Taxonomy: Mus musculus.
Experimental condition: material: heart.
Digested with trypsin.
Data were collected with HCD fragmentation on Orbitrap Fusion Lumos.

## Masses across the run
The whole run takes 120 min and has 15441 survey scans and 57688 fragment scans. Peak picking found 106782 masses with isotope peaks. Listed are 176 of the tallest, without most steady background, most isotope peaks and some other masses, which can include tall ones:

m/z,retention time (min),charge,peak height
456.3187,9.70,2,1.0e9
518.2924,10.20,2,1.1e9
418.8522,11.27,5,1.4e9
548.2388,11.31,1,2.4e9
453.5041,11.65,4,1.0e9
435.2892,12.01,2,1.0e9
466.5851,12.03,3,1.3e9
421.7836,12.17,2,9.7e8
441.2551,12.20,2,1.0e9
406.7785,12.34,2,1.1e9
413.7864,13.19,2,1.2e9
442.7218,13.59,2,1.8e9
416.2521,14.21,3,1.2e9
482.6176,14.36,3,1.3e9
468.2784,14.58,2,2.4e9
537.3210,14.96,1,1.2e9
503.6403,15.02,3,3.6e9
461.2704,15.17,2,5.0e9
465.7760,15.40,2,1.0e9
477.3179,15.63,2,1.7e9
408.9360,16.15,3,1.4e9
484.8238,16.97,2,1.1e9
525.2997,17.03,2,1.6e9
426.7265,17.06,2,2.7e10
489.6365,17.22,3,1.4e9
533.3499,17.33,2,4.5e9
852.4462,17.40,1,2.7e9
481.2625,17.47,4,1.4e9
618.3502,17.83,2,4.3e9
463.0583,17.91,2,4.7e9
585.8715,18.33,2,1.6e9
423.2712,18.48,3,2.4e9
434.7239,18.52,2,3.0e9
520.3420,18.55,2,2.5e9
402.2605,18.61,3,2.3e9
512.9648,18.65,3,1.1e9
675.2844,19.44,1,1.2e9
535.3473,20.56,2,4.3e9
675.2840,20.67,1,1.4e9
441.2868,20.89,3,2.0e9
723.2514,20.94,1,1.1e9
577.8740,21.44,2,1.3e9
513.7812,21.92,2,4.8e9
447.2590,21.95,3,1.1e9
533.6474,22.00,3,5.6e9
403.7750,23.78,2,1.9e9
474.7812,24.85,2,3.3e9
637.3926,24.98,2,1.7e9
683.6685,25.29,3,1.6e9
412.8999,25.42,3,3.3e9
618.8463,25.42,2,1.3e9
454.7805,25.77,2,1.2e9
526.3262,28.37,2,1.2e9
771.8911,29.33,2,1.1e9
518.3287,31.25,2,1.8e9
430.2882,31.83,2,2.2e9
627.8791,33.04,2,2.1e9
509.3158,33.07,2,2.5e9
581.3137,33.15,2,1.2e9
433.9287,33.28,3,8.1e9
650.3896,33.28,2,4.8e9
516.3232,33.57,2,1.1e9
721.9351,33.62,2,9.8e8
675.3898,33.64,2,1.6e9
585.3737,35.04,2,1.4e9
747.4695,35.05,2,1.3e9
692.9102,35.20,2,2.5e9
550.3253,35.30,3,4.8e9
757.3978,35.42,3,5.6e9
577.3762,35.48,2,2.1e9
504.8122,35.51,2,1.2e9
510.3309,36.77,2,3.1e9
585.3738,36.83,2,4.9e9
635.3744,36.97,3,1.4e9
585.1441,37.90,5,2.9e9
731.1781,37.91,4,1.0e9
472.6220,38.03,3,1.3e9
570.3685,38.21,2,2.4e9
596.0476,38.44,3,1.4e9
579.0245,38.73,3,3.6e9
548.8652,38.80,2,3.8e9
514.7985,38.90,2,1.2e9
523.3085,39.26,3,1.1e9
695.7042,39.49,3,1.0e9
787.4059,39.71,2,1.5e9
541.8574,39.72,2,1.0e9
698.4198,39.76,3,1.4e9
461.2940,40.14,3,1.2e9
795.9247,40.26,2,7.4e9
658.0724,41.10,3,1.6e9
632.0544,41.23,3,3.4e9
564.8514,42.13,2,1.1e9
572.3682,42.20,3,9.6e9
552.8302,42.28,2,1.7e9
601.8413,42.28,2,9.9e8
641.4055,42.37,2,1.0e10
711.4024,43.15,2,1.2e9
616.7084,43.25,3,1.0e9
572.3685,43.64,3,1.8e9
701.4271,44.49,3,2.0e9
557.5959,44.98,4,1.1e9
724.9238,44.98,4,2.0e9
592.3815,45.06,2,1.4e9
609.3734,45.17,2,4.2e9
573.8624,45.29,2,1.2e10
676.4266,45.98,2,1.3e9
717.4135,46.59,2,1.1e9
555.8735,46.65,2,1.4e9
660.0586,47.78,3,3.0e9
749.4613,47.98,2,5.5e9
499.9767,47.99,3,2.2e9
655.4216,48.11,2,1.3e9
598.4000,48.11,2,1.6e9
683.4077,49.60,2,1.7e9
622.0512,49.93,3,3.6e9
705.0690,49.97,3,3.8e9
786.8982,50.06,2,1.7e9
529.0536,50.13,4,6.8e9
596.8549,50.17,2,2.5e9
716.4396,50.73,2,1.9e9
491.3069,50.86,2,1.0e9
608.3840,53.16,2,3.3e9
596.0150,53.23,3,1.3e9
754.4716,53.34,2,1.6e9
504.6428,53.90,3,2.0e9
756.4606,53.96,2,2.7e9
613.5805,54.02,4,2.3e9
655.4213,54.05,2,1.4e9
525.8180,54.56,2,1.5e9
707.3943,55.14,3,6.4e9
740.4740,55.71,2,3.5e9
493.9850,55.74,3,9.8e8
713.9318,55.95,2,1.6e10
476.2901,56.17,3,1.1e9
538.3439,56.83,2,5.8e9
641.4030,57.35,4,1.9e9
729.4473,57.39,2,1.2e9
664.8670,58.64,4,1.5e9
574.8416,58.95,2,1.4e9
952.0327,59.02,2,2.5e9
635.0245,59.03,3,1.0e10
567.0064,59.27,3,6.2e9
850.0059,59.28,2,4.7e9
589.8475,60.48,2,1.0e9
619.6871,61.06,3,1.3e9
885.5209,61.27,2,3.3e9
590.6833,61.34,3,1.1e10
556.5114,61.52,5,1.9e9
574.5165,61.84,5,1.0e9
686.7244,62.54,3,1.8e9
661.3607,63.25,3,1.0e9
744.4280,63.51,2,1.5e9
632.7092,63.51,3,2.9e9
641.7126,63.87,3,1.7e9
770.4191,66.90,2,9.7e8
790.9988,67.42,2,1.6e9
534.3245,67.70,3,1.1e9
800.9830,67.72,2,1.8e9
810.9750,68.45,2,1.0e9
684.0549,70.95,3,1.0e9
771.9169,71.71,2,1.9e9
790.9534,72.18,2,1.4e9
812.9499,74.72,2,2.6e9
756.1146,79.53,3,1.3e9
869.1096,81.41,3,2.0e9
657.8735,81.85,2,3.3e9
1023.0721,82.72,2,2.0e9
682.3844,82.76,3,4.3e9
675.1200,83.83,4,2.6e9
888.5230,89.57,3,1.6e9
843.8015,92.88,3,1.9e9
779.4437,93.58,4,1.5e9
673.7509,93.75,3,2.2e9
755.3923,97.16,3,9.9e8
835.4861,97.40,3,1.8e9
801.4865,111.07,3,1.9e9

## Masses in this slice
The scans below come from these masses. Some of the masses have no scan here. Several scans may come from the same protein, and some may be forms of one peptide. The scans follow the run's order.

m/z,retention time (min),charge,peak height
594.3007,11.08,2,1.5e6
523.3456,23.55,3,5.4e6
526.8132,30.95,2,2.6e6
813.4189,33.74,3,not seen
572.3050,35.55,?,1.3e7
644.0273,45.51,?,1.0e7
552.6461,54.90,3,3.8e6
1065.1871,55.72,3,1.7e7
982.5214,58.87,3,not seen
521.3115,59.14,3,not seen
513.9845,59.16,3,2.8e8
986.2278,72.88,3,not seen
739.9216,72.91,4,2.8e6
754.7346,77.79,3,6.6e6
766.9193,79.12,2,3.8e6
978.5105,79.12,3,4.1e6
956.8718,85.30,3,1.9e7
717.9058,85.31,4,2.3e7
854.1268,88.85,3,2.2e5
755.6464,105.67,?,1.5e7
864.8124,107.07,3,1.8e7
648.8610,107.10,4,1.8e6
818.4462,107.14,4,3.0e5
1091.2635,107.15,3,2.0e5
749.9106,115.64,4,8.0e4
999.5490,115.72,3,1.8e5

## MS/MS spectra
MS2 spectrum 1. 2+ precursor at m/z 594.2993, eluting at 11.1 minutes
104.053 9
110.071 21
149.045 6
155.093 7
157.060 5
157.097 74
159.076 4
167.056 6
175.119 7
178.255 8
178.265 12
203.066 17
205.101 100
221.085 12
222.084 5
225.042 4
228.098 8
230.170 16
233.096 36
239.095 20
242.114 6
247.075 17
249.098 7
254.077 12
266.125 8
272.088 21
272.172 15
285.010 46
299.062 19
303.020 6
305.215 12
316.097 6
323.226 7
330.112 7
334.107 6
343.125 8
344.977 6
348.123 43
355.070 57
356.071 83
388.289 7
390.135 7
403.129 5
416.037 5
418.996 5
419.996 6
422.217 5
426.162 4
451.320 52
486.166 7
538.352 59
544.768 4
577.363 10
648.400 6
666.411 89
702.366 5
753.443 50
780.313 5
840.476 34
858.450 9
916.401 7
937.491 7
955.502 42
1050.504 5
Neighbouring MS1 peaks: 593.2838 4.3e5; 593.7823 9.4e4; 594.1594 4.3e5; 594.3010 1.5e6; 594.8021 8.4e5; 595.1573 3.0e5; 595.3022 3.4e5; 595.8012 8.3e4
Fragment annotation: 451.320 is y1, 538.352 is y2, 666.411 is y4, 753.443 is y5, 840.476 is y6, 955.502 is y7, 233.096 is b2, 348.123 is b3, 577.363 is y3-H2O, 648.400 is y4-H2O, 937.491 is y7-H2O, 330.112 is b3-H2O, 205.101 is a2, 159.076 is int. SA, 203.066 is int. DS, 247.075 is int. MD, 316.097 is int. MDS-H2O, 334.107 is int. MDS, 104.053 is imm(M), 305.215 is cleaved tag
Peptide: TMDSSAGSK(tmtpro) 99%
Source protein: DnaJ homolog subfamily A member 3, mitochondrial (Dnaja3, Q99M87)

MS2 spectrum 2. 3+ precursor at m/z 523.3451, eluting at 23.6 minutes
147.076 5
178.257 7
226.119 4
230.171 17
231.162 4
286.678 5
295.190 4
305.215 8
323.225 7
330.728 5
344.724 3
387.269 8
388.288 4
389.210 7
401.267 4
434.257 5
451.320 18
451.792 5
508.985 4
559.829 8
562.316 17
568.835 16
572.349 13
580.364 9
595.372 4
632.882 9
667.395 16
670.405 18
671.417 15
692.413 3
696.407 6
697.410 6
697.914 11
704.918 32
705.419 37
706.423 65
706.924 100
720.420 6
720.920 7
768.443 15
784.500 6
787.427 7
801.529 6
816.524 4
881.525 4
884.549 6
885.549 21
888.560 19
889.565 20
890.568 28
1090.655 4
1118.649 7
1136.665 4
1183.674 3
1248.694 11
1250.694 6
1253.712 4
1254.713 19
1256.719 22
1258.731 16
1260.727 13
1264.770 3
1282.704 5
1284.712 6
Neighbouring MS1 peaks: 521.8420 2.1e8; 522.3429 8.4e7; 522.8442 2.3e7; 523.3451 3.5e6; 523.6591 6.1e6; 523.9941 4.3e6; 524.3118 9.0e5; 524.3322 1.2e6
Fragment annotation: no assignments
Peptide: unknown

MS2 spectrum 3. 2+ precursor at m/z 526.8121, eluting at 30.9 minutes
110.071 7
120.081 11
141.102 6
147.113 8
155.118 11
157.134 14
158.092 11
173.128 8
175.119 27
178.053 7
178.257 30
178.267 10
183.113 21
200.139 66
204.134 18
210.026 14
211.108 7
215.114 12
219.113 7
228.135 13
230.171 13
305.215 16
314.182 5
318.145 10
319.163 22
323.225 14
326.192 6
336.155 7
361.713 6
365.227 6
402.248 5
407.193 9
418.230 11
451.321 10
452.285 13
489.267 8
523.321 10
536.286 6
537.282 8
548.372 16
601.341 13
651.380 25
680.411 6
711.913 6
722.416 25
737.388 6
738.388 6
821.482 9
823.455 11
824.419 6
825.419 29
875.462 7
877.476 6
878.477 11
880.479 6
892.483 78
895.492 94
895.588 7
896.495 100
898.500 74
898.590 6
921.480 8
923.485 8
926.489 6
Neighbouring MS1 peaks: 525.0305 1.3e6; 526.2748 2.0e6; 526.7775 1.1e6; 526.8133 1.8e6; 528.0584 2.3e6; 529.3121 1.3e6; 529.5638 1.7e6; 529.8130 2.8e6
Fragment annotation: 175.119 is y1, 402.248 is y4, 601.341 is y6, 452.285 is b1, 523.321 is b2, 651.380 is b3, 722.416 is b4, 821.482 is b5, 158.092 is y1-NH3, 215.114 is y2-NH3, 314.182 is y3-NH3, 120.081 is imm(F), 305.215 is cleaved tag
Peptide: (tmtpro)-FAQAVGR 99%
Source protein: Isocitrate dehydrogenase [NAD] subunit, mitochondrial (Idh3b, Q91VA7)

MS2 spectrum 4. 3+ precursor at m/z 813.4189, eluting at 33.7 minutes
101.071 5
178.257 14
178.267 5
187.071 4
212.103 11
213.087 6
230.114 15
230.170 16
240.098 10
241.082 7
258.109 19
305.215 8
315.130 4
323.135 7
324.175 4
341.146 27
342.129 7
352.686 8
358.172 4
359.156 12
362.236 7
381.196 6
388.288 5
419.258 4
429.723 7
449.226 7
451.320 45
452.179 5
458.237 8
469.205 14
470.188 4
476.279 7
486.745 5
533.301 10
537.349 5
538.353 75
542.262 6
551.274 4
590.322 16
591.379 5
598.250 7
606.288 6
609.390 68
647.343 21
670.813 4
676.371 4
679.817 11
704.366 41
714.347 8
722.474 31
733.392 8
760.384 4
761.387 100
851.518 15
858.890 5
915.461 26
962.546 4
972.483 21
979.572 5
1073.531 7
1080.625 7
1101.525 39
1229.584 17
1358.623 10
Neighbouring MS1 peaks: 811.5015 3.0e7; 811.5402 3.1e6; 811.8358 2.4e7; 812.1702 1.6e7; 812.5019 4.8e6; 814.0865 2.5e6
Fragment annotation: 451.320 is y1, 538.353 is y2, 609.390 is y3, 722.474 is y4, 851.518 is y5, 979.572 is y6, 1080.625 is y7, 362.236 is b1, 419.258 is b2, 476.279 is b3, 533.301 is b4, 590.322 is b5, 647.343 is b6, 704.366 is b7, 761.387 is b8, 915.461 is b10, 972.483 is b11, 1101.525 is b12, 1229.584 is b13, 1358.623 is b14, 591.379 is y3-H2O, 962.546 is y6-NH3, 676.371 is a7, 733.392 is a8, 1073.531 is a12, 187.071 is int. GE, 212.103 is int. GGP, 230.114 is int. TQ, 240.098 is int. EQ-H2O, 258.109 is int. EQ, 315.130 is int. GEQ, 341.146 is int. PGGE, 359.156 is int. QET, 469.205 is int. PGGEQ, 598.250 is int. PGGEQE, 101.071 is imm(Q), 305.215 is cleaved tag
Peptide: (tmtpro)-GGGGGGGGPGGEQETQELASK(tmtpro) 99%
Source protein: Transcriptional regulator protein Pur-beta (Purb, O35295)

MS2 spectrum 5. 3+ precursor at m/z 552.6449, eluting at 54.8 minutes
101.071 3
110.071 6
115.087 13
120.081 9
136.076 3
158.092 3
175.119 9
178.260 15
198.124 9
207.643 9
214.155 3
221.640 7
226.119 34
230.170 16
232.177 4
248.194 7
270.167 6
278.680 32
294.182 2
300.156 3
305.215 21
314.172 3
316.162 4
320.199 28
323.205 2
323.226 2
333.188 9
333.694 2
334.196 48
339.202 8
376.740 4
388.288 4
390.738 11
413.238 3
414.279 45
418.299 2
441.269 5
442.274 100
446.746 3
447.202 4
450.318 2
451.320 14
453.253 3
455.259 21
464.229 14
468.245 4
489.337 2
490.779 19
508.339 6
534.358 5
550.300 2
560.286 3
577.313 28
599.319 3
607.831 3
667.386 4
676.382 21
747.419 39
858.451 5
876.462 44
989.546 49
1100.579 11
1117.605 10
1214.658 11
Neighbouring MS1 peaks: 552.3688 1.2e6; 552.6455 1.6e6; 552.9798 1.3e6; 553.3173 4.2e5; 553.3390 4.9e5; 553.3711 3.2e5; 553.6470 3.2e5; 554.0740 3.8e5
Fragment annotation: 175.119 is y1, 333.188 is y3, 464.229 is y4, 577.313 is y5, 676.382 is y6, 747.419 is y7, 876.462 is y8, 989.546 is y9, 1117.605 is y10, 1214.658 is y11, 607.831 is y11++, 442.274 is b1, 221.640 is b1++, 270.167 is b2++, 667.386 is b3, 334.196 is b3++, 390.738 is b4++, 455.259 is b5++, 490.779 is b6++, 158.092 is y1-NH3, 316.162 is y3-NH3, 447.202 is y4-NH3, 560.286 is y5-NH3, 858.451 is y8-H2O, 1100.579 is y10-NH3, 550.300 is y10-H2O++, 599.319 is y11-NH3++, 446.746 is b5-NH3++, 414.279 is a1, 198.124 is int. PQ-CO, 226.119 is int. PQ, 300.156 is int. EAV, 314.172 is int. LEA, 339.202 is int. PQL, 413.238 is int. LEAV, 468.245 is int. PQLE, 101.071 is imm(Q), 110.071 is imm(H), 305.215 is cleaved tag
Peptide: (tmtpro)-HPQLEAVLMGTR 99%
Source protein: FAD synthase (Flad1, Q8R123)

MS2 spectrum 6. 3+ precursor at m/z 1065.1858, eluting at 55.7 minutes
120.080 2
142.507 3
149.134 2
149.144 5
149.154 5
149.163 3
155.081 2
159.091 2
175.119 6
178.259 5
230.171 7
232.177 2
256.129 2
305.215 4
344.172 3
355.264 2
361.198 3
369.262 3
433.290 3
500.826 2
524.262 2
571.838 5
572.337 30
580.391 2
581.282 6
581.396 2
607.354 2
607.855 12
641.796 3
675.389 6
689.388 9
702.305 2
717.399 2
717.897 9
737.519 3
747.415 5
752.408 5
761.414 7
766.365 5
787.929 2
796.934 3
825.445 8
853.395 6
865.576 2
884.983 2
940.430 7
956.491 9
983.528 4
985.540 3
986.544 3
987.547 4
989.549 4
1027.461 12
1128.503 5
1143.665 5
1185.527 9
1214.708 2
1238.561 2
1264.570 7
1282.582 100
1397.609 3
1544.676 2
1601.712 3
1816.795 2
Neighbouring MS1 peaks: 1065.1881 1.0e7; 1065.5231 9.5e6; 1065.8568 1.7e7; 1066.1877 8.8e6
Fragment annotation: 175.119 is y1, 361.198 is y2, 524.262 is y3, 581.282 is y4, 766.365 is y6, 853.395 is y7, 940.430 is y8, 1027.461 is y9, 1128.503 is y10, 1185.527 is y11, 1282.582 is y12, 641.796 is y12++, 1397.609 is y13, 1544.676 is y14, 1601.712 is y15, 1816.795 is y18, 737.519 is b1, 369.262 is b1++, 865.576 is b2, 433.290 is b2++, 1143.665 is b4, 572.337 is b4++, 1214.708 is b5, 607.855 is b5++, 689.388 is b6++, 717.897 is b7++, 761.414 is b8++, 796.934 is b9++, 825.445 is b10++, 956.491 is b12++, 344.172 is y2-NH3, 1264.570 is y12-H2O, 752.408 is b8-H2O++, 787.929 is b9-H2O++, 155.081 is int. PG, 256.129 is int. PGT, 120.080 is imm(F), 159.091 is imm(W), 305.215 is cleaved tag
Peptide: (tmtpro)-K(tmtpro)QYDAYGSAGFDPGTSSSGQGYWR 99%
Source protein: DnaJ homolog subfamily A member 3, mitochondrial (Dnaja3, Q99M87)

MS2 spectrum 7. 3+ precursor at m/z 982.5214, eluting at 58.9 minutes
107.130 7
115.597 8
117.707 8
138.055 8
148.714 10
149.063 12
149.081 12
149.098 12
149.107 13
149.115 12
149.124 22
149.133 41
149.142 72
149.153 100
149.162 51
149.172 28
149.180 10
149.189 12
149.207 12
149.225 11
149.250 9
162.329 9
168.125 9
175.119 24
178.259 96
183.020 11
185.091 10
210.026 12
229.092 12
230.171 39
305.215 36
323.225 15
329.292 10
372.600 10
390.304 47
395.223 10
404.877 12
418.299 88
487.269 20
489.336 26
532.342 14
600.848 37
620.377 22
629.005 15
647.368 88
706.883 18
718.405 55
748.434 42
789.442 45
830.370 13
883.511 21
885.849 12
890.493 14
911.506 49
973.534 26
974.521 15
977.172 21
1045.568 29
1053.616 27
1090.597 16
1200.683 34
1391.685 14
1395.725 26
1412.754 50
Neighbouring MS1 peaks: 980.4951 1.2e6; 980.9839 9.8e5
Fragment annotation: 175.119 is y1, 1053.616 is y7, 1200.683 is y8, 600.848 is y8++, 1412.754 is y10, 706.883 is y10++, 418.299 is b1, 532.342 is b3, 647.368 is b4, 718.405 is b5, 789.442 is b6, 890.493 is b7, 1090.597 is b9, 1395.725 is y10-NH3, 973.534 is b8-H2O, 390.304 is a1, 305.215 is cleaved tag
Peptide: (tmtpro)-IGGDAATTVNNNTPDFGFGGQK(tmtpro)R 99%
Source protein: Far upstream element-binding protein 2 (Khsrp, Q3U0V1)

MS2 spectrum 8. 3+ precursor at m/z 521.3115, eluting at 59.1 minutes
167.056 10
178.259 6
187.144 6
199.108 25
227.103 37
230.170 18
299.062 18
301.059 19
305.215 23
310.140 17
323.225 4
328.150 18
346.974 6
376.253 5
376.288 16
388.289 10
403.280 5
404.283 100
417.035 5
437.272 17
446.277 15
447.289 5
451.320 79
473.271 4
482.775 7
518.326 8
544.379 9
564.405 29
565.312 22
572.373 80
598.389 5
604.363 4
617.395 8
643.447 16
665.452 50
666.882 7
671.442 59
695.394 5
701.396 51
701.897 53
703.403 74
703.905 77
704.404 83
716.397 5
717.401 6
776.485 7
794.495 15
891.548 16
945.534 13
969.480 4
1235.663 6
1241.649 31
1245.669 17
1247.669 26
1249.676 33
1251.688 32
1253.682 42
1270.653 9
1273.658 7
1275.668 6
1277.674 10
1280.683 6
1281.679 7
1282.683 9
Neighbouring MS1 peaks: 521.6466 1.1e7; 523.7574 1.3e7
Fragment annotation: 451.320 is y1, 598.389 is y2, 945.534 is y5, 473.271 is y5++, 376.253 is b1, 447.289 is b2, 518.326 is b3, 617.395 is b4, 305.215 is cleaved tag
Peptide: (tmtpro)-AAAVPVEFK(tmtpro) with a sodium ion in place of a proton (+21.982 Da); the site is not settled 40%
Source protein: Isocitrate dehydrogenase [NAD] subunit, mitochondrial (Idh3b, Q91VA7), if the peptide is right

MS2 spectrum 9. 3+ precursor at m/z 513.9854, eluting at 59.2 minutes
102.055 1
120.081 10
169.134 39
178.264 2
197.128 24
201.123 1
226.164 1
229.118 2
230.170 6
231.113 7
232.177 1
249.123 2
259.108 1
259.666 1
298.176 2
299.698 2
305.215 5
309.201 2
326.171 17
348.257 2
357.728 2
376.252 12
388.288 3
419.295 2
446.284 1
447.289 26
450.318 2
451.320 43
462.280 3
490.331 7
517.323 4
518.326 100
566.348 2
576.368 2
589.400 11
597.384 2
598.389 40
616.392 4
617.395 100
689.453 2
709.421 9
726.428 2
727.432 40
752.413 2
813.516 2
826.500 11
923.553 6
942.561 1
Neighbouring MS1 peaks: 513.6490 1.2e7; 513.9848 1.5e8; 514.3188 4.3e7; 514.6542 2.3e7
Fragment annotation: 451.320 is y1, 226.164 is y1++, 598.389 is y2, 299.698 is y2++, 727.432 is y3, 826.500 is y4, 923.553 is y5, 462.280 is y5++, 376.252 is b1, 447.289 is b2, 518.326 is b3, 617.395 is b4, 813.516 is b6, 942.561 is b7, 709.421 is y3-H2O, 348.257 is a1, 419.295 is a2, 490.331 is a3, 589.400 is a4, 169.134 is int. VP-CO, 197.128 is int. VP, 201.123 is int. VE-CO, 229.118 is int. VE, 326.171 is int. PVE, 102.055 is imm(E), 120.081 is imm(F), 305.215 is cleaved tag
Peptide: (tmtpro)-AAAVPVEFK(tmtpro) 99%
Source protein: Isocitrate dehydrogenase [NAD] subunit, mitochondrial (Idh3b, Q91VA7)

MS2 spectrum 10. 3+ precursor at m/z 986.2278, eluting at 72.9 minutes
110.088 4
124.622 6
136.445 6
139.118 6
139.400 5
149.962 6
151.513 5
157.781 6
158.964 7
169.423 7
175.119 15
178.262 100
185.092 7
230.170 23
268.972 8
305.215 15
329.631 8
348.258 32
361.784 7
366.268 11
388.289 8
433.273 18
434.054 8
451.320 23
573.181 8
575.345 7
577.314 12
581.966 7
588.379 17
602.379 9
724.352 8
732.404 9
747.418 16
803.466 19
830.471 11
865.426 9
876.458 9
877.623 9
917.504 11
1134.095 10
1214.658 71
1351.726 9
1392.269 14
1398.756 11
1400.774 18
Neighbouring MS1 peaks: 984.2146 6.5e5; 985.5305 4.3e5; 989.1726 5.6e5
Against scan 5, this peptide measures about 1300.75 Da heavier. Recurring here: scan 5's y1, y5, y7, y8 and y11.
Fragment annotation: 175.119 is y1, 577.314 is y5, 747.418 is y7, 876.458 is y8, 1214.658 is y11, 1351.726 is y12, 433.273 is b1, 803.466 is b5, 305.215 is cleaved tag
Peptide: (tmtpro)-QALGELQEK(tmtpro)HPQLEAVLMGTR 90%
Source protein: FAD synthase (Flad1, Q8R123)

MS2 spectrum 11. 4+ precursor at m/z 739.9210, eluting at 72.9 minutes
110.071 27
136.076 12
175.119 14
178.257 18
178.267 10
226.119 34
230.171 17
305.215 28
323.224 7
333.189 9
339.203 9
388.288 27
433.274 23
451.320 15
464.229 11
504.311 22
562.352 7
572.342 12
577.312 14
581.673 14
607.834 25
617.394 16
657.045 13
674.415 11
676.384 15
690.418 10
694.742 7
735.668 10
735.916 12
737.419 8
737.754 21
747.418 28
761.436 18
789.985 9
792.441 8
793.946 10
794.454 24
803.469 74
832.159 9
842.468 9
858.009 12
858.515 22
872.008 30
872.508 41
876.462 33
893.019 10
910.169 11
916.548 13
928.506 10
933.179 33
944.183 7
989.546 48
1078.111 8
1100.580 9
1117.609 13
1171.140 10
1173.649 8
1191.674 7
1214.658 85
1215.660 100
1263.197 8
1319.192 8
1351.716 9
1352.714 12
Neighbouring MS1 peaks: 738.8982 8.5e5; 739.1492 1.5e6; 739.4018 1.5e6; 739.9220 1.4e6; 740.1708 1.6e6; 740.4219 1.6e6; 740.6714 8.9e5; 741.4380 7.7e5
Same neutral mass as scan 10, in a different charge state and at about the same time. Recurring here: that scan's b1, y1, y5, y7, y8, y11 and y12.
Fragment annotation: 175.119 is y1, 333.189 is y3, 464.229 is y4, 577.312 is y5, 676.384 is y6, 747.418 is y7, 876.462 is y8, 989.546 is y9, 1117.609 is y10, 1214.658 is y11, 607.834 is y11++, 1351.716 is y12, 433.274 is b1, 504.311 is b2, 617.394 is b3, 674.415 is b4, 916.548 is b6, 1173.649 is b8, 872.008 is b10++, 581.673 is b10+++, 737.419 is b14+++, 1100.580 is y10-NH3, 735.668 is precursor-NH3++++, 226.119 is int. PQ, 339.203 is int. PQL, 562.352 is int. EK(tmtpro), 110.071 is imm(H), 305.215 is cleaved tag, 735.916 is precursor-NH3++++ isotope, 872.508 is b10++ isotope, 1215.660 is y11 isotope, 1352.714 is y12 isotope
Peptide: (tmtpro)-QALGELQEK(tmtpro)HPQLEAVLMGTR 99%
Source protein: FAD synthase (Flad1, Q8R123)

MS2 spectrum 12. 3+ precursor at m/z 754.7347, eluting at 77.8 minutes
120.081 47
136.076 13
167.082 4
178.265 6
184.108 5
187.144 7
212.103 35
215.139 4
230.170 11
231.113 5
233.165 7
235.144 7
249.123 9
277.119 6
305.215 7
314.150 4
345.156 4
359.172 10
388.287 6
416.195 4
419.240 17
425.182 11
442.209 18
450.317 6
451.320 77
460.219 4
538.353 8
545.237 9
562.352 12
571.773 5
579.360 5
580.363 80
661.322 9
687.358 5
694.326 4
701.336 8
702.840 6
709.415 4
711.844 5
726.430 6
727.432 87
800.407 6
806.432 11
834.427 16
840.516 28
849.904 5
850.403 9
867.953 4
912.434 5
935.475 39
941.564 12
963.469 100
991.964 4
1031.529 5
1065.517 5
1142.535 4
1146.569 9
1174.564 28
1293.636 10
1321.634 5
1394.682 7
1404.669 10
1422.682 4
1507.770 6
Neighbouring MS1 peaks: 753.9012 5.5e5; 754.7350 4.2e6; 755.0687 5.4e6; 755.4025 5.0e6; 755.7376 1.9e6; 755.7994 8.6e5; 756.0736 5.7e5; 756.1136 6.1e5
Fragment annotation: 451.320 is y1, 580.363 is y2, 727.432 is y3, 840.516 is y4, 941.564 is y5, 419.240 is b3, 687.358 is b7, 834.427 is b8, 963.469 is b9, 1174.564 is b11, 1321.634 is b12, 661.322 is b12++, 1422.682 is b13, 711.844 is b13++, 562.352 is y2-H2O, 709.415 is y3-H2O, 1404.669 is b13-H2O, 702.840 is b13-H2O++, 235.144 is a2, 806.432 is a8, 935.475 is a9, 1146.569 is a11, 1293.636 is a12, 1394.682 is a13, 184.108 is int. PN-CO, 187.144 is int. TL-CO, 212.103 is int. PN, 215.139 is int. TL, 231.113 is int. FT-H2O, 249.123 is int. FT, 277.119 is int. FE, 359.172 is int. PNF, 416.195 is int. PGGGF, 460.219 is int. PNFT, 545.237 is int. PGGGFE, 120.081 is imm(F), 136.076 is imm(Y), 305.215 is cleaved tag
Peptide: YVRPGGGFEPNFTLFEK(tmtpro) 99%
Source protein: Glutathione peroxidase 1 (Gpx1, P11352)

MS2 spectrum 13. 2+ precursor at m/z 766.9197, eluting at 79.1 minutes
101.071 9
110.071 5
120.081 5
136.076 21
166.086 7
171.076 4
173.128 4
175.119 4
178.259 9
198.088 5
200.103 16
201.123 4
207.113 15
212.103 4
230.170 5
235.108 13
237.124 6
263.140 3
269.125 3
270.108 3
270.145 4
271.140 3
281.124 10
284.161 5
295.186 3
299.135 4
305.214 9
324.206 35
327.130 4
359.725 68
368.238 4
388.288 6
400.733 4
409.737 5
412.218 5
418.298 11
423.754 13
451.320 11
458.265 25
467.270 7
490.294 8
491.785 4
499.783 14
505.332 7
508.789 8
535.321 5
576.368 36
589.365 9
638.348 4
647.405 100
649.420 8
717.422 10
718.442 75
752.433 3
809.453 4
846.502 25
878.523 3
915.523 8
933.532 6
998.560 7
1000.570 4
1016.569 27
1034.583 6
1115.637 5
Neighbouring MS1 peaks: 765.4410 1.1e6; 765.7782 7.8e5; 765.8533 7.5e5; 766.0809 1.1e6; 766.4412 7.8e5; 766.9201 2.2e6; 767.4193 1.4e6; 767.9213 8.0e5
Fragment annotation: 166.086 is y1, 237.124 is y2, 418.298 is b1, 505.332 is b2, 576.368 is b3, 647.405 is b4, 718.442 is b5, 846.502 is b6, 933.532 is b7, 1034.583 is b8, 915.523 is b7-H2O, 1016.569 is b8-H2O, 1115.637 is b9-H2O, 173.128 is int. TV-CO, 200.103 is int. AQ, 201.123 is int. TV, 207.113 is int. YA-CO, 235.108 is int. YA, 263.140 is int. VY, 271.140 is int. AAQ, 101.071 is imm(Q), 120.081 is imm(F), 136.076 is imm(Y), 305.214 is cleaved tag
Peptide: (tmtpro)-LSAAAQSTVYAF 99%
Source protein: Glutathione peroxidase 1 (Gpx1, P11352)

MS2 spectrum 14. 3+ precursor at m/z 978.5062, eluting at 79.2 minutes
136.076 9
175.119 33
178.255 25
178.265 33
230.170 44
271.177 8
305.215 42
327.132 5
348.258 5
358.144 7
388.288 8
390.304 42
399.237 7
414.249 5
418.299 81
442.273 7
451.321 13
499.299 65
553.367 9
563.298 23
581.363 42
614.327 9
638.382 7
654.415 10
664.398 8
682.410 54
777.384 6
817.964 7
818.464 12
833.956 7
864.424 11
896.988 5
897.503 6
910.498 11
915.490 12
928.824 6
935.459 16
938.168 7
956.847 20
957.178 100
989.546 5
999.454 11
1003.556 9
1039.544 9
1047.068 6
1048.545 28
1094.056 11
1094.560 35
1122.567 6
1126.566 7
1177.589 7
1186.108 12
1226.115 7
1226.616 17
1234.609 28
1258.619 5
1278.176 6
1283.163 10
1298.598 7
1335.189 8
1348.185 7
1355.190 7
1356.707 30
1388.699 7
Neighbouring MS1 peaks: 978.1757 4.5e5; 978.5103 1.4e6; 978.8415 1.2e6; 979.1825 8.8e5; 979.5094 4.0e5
Fragment annotation: 175.119 is y1, 563.298 is y4, 999.454 is y8, 1298.598 is y11, 418.299 is b1, 581.363 is b2, 682.410 is b3, 910.498 is b5, 1039.544 is b6, 817.964 is b8++, 271.177 is y2-NH3, 399.237 is y3-NH3, 499.299 is y4-CH4SO, 614.327 is y5-CH4SO, 777.384 is y6-CH4SO, 864.424 is y7-CH4SO, 935.459 is y8-CH4SO, 1048.545 is y9-CH4SO, 1177.589 is y10-CH4SO, 1234.609 is y11-CH4SO, 664.398 is b3-H2O, 390.304 is a1, 553.367 is a2, 654.415 is a3, 956.847 is precursor-CH4SO+++, 358.144 is int. PME, 136.076 is imm(Y), 305.215 is cleaved tag, 818.464 is b8++ isotope, 957.178 is precursor-CH4SO+++ isotope
Peptide: (tmtpro)-IYTPMEYK(tmtpro)GELASYDM(ox)QLR with an M+1 precursor 99%
Source protein: Isocitrate dehydrogenase [NAD] subunit, mitochondrial (Idh3b, Q91VA7)

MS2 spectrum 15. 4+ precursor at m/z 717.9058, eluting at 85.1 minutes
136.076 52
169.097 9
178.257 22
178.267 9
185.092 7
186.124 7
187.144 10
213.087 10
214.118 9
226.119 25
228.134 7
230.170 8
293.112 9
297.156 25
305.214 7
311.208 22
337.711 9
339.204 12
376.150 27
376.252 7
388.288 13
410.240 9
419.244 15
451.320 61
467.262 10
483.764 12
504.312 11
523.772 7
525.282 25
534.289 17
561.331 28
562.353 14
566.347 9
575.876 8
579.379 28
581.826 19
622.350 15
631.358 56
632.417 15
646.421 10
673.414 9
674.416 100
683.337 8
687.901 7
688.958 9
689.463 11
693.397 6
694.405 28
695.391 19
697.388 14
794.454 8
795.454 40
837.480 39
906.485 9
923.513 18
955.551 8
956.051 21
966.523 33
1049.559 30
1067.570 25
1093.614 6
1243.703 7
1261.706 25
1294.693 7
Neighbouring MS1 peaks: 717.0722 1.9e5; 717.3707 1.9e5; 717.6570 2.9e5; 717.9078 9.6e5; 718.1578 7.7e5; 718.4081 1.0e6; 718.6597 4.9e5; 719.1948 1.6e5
Fragment annotation: 451.320 is y1, 579.379 is y2, 694.405 is y3, 795.454 is y4, 923.513 is y5, 1093.614 is y7, 1261.706 is y9, 631.358 is y9++, 687.901 is y10++, 376.252 is b1, 504.312 is b2, 561.331 is b3, 674.416 is b4, 837.480 is b5, 966.523 is b6, 1067.570 is b7, 1294.693 is b9, 562.353 is y2-NH3, 906.485 is y5-NH3, 1243.703 is y9-H2O, 622.350 is y9-H2O++, 1049.559 is b7-H2O, 646.421 is a4, 169.097 is int. PA, 186.124 is int. NV-CO, 214.118 is int. NV, 226.119 is int. PAG, 228.134 is int. IN, 293.112 is int. YE, 339.204 is int. IPAG, 467.262 is int. PAGIQ, 136.076 is imm(Y), 305.214 is cleaved tag
Peptide: (tmtpro)-AQGLYETINVTIPAGIQTDQK(tmtpro) 99%
Source protein: DnaJ homolog subfamily A member 3, mitochondrial (Dnaja3, Q99M87)

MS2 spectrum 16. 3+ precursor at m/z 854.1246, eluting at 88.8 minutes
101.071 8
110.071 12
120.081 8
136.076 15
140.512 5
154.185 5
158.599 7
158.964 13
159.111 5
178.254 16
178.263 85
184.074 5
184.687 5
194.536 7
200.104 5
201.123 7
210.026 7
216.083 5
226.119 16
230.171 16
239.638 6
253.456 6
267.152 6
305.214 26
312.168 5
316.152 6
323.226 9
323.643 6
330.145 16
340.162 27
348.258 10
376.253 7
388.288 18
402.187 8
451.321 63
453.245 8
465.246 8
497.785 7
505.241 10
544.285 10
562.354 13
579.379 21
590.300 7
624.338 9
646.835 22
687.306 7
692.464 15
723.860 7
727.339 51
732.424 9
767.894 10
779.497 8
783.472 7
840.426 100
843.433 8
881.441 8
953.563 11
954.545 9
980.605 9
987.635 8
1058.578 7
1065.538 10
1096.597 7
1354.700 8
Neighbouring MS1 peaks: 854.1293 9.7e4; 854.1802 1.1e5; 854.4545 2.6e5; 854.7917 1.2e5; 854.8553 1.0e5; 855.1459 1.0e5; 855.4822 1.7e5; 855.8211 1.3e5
Fragment annotation: 451.321 is y1, 579.379 is y2, 692.464 is y3, 779.497 is y4, 953.563 is y6, 465.246 is b1, 727.339 is b3, 840.426 is b4, 1065.538 is b6, 562.354 is y2-NH3, 316.152 is int. SEV, 340.162 is int. PQN, 453.245 is int. LPQN, 101.071 is imm(Q), 120.081 is imm(F), 305.214 is cleaved tag
Peptide: (tmtpro)-C(cam)FDLPQNLSEVSSSLQK(tmtpro) 99%
Source protein: Nesprin-1 (Syne1, Q6ZWR6)

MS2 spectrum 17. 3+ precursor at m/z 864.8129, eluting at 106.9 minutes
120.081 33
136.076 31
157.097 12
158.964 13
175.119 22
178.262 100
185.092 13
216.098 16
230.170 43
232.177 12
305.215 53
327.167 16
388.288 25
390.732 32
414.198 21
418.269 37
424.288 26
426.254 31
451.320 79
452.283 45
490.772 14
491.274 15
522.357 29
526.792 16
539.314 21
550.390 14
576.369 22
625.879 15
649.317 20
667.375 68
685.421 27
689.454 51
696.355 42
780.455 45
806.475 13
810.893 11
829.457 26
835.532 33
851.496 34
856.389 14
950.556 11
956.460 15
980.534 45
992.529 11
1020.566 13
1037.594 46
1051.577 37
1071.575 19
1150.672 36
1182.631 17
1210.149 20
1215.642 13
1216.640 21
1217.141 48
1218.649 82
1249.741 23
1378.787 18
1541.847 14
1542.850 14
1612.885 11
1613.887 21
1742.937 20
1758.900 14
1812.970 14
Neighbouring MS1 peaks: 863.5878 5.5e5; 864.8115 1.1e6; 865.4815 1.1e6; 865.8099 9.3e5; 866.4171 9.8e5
Fragment annotation: 175.119 is y1, 835.532 is y4, 418.269 is y4++, 950.556 is y5, 1037.594 is y6, 1150.672 is y7, 1249.741 is y8, 1378.787 is y9, 1541.847 is y10, 1612.885 is y11, 1812.970 is y13, 452.283 is b1, 539.314 is b2, 667.375 is b3, 780.455 is b4, 851.496 is b5, 980.534 is b6, 1051.577 is b7, 1020.566 is y6-NH3, 424.288 is a1, 216.098 is int. SQ, 120.081 is imm(F), 136.076 is imm(Y), 305.215 is cleaved tag, 1542.850 is y10 isotope, 1613.887 is y11 isotope
Peptide: (tmtpro)-FSQLAEAYEVLSDEVK(tmtpro)R 99%
Source protein: DnaJ homolog subfamily A member 3, mitochondrial (Dnaja3, Q99M87)

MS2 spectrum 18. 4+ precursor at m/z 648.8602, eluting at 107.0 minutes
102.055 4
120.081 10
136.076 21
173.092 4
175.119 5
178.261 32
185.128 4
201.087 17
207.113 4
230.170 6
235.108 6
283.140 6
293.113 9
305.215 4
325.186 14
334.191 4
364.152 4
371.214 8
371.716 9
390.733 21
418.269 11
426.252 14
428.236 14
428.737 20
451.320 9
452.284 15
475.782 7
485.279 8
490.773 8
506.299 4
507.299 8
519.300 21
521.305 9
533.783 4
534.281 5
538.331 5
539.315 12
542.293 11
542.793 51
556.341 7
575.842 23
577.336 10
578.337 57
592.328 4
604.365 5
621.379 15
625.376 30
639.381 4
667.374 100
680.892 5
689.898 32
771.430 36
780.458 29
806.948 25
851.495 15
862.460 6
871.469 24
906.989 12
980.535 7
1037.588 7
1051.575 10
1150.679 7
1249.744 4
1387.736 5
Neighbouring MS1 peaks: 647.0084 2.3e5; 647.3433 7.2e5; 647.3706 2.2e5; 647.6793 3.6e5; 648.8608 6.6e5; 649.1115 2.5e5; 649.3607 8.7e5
Same neutral mass as scan 17, in a different charge state and at about the same time. Recurring here: that scan's b5, b6, b7, y1, y4++, y6, y7 and y8.
Fragment annotation: 175.119 is y1, 418.269 is y4++, 475.782 is y5++, 1037.588 is y6, 519.300 is y6++, 1150.679 is y7, 575.842 is y7++, 1249.744 is y8, 625.376 is y8++, 689.898 is y9++, 771.430 is y10++, 806.948 is y11++, 871.469 is y12++, 906.989 is y13++, 452.284 is b1, 539.315 is b2, 667.374 is b3, 780.458 is b4, 851.495 is b5, 980.535 is b6, 1051.575 is b7, 680.892 is y9-H2O++, 862.460 is y12-H2O++, 521.305 is b2-H2O, 639.381 is a3, 173.092 is int. AE-CO, 185.128 is int. LA, 201.087 is int. AE, 207.113 is int. AY-CO, 235.108 is int. AY, 293.113 is int. YE, 364.152 is int. EAY, 102.055 is imm(E), 120.081 is imm(F), 136.076 is imm(Y), 305.215 is cleaved tag
Peptide: (tmtpro)-FSQLAEAYEVLSDEVK(tmtpro)R 99%
Source protein: DnaJ homolog subfamily A member 3, mitochondrial (Dnaja3, Q99M87)

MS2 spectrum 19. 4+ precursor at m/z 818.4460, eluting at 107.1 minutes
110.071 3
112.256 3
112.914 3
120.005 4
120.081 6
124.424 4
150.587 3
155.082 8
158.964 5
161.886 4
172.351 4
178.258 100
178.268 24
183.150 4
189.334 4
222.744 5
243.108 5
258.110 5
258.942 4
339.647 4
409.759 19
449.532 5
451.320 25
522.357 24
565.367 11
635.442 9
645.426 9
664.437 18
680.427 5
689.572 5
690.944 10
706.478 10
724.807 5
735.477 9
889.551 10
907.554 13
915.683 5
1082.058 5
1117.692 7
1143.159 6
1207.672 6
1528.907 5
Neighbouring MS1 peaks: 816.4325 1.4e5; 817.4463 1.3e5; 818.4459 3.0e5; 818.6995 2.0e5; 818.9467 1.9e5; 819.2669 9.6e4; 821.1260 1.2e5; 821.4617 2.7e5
Fragment annotation: 451.320 is y1, 522.357 is y2, 635.442 is y3, 706.478 is y4, 565.367 is b2, 664.437 is b3, 735.477 is b4, 907.554 is b6, 1117.692 is b8, 1207.672 is y8-NH3, 889.551 is b6-H2O, 120.081 is imm(F)
Peptide: (tmtpro)-LFVATAPLPEETEAC(cam)LFNQEALAK(tmtpro) 90%
Source protein: Nesprin-1 (Syne1, Q6ZWR6)

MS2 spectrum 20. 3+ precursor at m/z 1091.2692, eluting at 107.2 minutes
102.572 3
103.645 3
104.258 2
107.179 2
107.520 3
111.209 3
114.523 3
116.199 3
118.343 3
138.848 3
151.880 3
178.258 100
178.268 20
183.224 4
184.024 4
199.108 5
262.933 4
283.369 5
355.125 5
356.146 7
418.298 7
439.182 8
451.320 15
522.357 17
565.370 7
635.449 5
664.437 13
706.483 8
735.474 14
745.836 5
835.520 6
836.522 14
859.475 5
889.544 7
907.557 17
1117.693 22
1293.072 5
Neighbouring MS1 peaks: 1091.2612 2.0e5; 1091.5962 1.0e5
Fragment annotation: 451.320 is y1, 522.357 is y2, 635.449 is y3, 706.483 is y4, 835.520 is y5, 418.298 is b1, 565.370 is b2, 664.437 is b3, 735.474 is b4, 836.522 is b5, 907.557 is b6, 1117.693 is b8, 889.544 is b6-H2O, 356.146 is int. PEE
Peptide: (tmtpro)-LFVATAPLPEETEAC(cam)LFNQEALAK(tmtpro) with an M+1 precursor 85%
Source protein: Nesprin-1 (Syne1, Q6ZWR6)

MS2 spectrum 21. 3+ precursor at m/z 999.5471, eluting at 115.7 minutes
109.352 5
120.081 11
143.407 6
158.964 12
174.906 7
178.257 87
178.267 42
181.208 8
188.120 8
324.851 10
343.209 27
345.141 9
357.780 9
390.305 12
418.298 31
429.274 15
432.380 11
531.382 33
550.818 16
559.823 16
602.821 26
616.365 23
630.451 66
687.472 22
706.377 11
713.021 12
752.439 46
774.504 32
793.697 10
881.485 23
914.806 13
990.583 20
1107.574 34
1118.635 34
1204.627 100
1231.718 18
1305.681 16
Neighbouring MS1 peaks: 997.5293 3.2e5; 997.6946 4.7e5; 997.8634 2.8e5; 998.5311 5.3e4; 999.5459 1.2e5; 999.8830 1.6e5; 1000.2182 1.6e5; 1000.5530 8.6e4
Fragment annotation: 343.209 is y3, 752.439 is y7, 881.485 is y8, 1107.574 is y10, 1204.627 is y11, 602.821 is y11++, 1305.681 is y12, 418.298 is b1, 531.382 is b2, 630.451 is b3, 687.472 is b4, 774.504 is b5, 990.583 is b7, 1118.635 is b8, 1231.718 is b9, 390.305 is a1, 345.141 is int. TDQ, 120.081 is imm(F)
Peptide: (tmtpro)-LLVGSTDQLLEAFTPPEEPALQPAR 99%
Source protein: Ribosome biogenesis protein BOP1 (Bop1, P97452)

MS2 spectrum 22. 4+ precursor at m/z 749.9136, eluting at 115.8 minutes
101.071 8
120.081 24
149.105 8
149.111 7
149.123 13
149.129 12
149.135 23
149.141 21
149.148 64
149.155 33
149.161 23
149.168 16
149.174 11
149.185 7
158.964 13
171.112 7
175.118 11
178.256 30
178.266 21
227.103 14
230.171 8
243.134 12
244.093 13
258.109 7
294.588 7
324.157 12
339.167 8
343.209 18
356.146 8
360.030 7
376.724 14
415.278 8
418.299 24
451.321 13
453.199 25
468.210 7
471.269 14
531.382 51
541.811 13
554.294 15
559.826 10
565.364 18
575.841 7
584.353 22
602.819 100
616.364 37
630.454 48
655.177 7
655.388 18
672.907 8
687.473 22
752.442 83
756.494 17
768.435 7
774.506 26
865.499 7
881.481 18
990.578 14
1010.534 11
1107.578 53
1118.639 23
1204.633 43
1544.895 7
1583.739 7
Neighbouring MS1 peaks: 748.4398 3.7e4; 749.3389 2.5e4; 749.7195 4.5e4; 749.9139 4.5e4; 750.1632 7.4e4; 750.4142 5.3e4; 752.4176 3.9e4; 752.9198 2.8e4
The same neutral mass as scan 21, in a different charge state and at about the same time. Recurring here: scan 21's b7, b8, y3, y7, y8, y10, y11 and y11++.
Fragment annotation: 175.118 is y1, 343.209 is y3, 471.269 is y4, 584.353 is y5, 655.388 is y6, 752.442 is y7, 376.724 is y7++, 881.481 is y8, 1010.534 is y9, 1107.578 is y10, 554.294 is y10++, 1204.633 is y11, 602.819 is y11++, 418.299 is b1, 531.382 is b2, 630.454 is b3, 687.473 is b4, 774.506 is b5, 990.578 is b7, 1118.639 is b8, 1544.895 is b12, 756.494 is b5-H2O, 227.103 is int. PE, 243.134 is int. LE, 244.093 is int. DQ, 324.157 is int. PPE, 356.146 is int. PEE, 453.199 is int. PPEE, 101.071 is imm(Q), 120.081 is imm(F)
Peptide: (tmtpro)-LLVGSTDQLLEAFTPPEEPALQPAR 99%
Source protein: Ribosome biogenesis protein BOP1 (Bop1, P97452)

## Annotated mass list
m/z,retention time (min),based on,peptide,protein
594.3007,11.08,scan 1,TMDSSAGSK(tmtpro),Dnaja3
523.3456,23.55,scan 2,unlabelled,-
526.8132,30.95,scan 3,(tmtpro)-FAQAVGR,Idh3b
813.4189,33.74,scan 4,(tmtpro)-GGGGGGGGPGGEQETQELASK(tmtpro),Purb
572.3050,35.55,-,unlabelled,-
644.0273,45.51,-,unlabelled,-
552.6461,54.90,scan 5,(tmtpro)-HPQLEAVLMGTR,Flad1
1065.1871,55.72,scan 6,(tmtpro)-K(tmtpro)QYDAYGSAGFDPGTSSSGQGYWR,Dnaja3
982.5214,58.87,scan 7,(tmtpro)-IGGDAATTVNNNTPDFGFGGQK(tmtpro)R,Khsrp
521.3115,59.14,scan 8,(tmtpro)-AAAVPVEFK(tmtpro) with a sodium ion in place of a proton (+21.982 Da); the site is not settled (only a guess),"Idh3b, if the peptide is right"
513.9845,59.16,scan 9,(tmtpro)-AAAVPVEFK(tmtpro),Idh3b
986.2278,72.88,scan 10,(tmtpro)-QALGELQEK(tmtpro)HPQLEAVLMGTR,Flad1
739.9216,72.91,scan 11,(tmtpro)-QALGELQEK(tmtpro)HPQLEAVLMGTR,Flad1
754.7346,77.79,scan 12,YVRPGGGFEPNFTLFEK(tmtpro),Gpx1
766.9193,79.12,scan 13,(tmtpro)-LSAAAQSTVYAF,Gpx1
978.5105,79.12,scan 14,(tmtpro)-IYTPMEYK(tmtpro)GELASYDM(ox)QLR with an M+1 precursor,Idh3b
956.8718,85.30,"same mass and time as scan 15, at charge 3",(tmtpro)-AQGLYETINVTIPAGIQTDQK(tmtpro),Dnaja3
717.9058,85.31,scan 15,(tmtpro)-AQGLYETINVTIPAGIQTDQK(tmtpro),Dnaja3
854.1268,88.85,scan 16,(tmtpro)-C(cam)FDLPQNLSEVSSSLQK(tmtpro),Syne1
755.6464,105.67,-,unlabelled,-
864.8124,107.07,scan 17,(tmtpro)-FSQLAEAYEVLSDEVK(tmtpro)R,Dnaja3
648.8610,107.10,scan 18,(tmtpro)-FSQLAEAYEVLSDEVK(tmtpro)R,Dnaja3
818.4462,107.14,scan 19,(tmtpro)-LFVATAPLPEETEAC(cam)LFNQEALAK(tmtpro),Syne1
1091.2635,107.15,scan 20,(tmtpro)-LFVATAPLPEETEAC(cam)LFNQEALAK(tmtpro) with an M+1 precursor,Syne1
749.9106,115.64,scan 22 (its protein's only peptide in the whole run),(tmtpro)-LLVGSTDQLLEAFTPPEEPALQPAR,Bop1 (rests on one peptide)
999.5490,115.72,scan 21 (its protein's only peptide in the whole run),(tmtpro)-LLVGSTDQLLEAFTPPEEPALQPAR,Bop1 (rests on one peptide)

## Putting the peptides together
- Scans 1, 6, 15, 17 and 18: 4 peptides of DnaJ homolog subfamily A member 3, mitochondrial (Dnaja3, Q99M87). These scans cover residues 135-175, 365-385 and 450-458 of its 480 residues.
- Scans 3, 9 and 14: 3 peptides of Isocitrate dehydrogenase [NAD] subunit, mitochondrial (Idh3b, Q91VA7). These scans cover residues 72-80, 114-132 and 310-316 of its 384 residues. Scan 8 may belong here too.
- Scans 5, 10 and 11: 2 peptides of FAD synthase (Flad1, Q8R123). These scans cover residues 374-394 of its 492 residues.
- Scans 12 and 13: 2 peptides of Glutathione peroxidase 1 (Gpx1, P11352). These scans cover residues 6-17 and 96-112 of its 201 residues.
- Scans 16, 19 and 20: 2 peptides of Nesprin-1 (Syne1, Q6ZWR6). These scans cover residues 3088-3104 and 6404-6427 of its 8799 residues.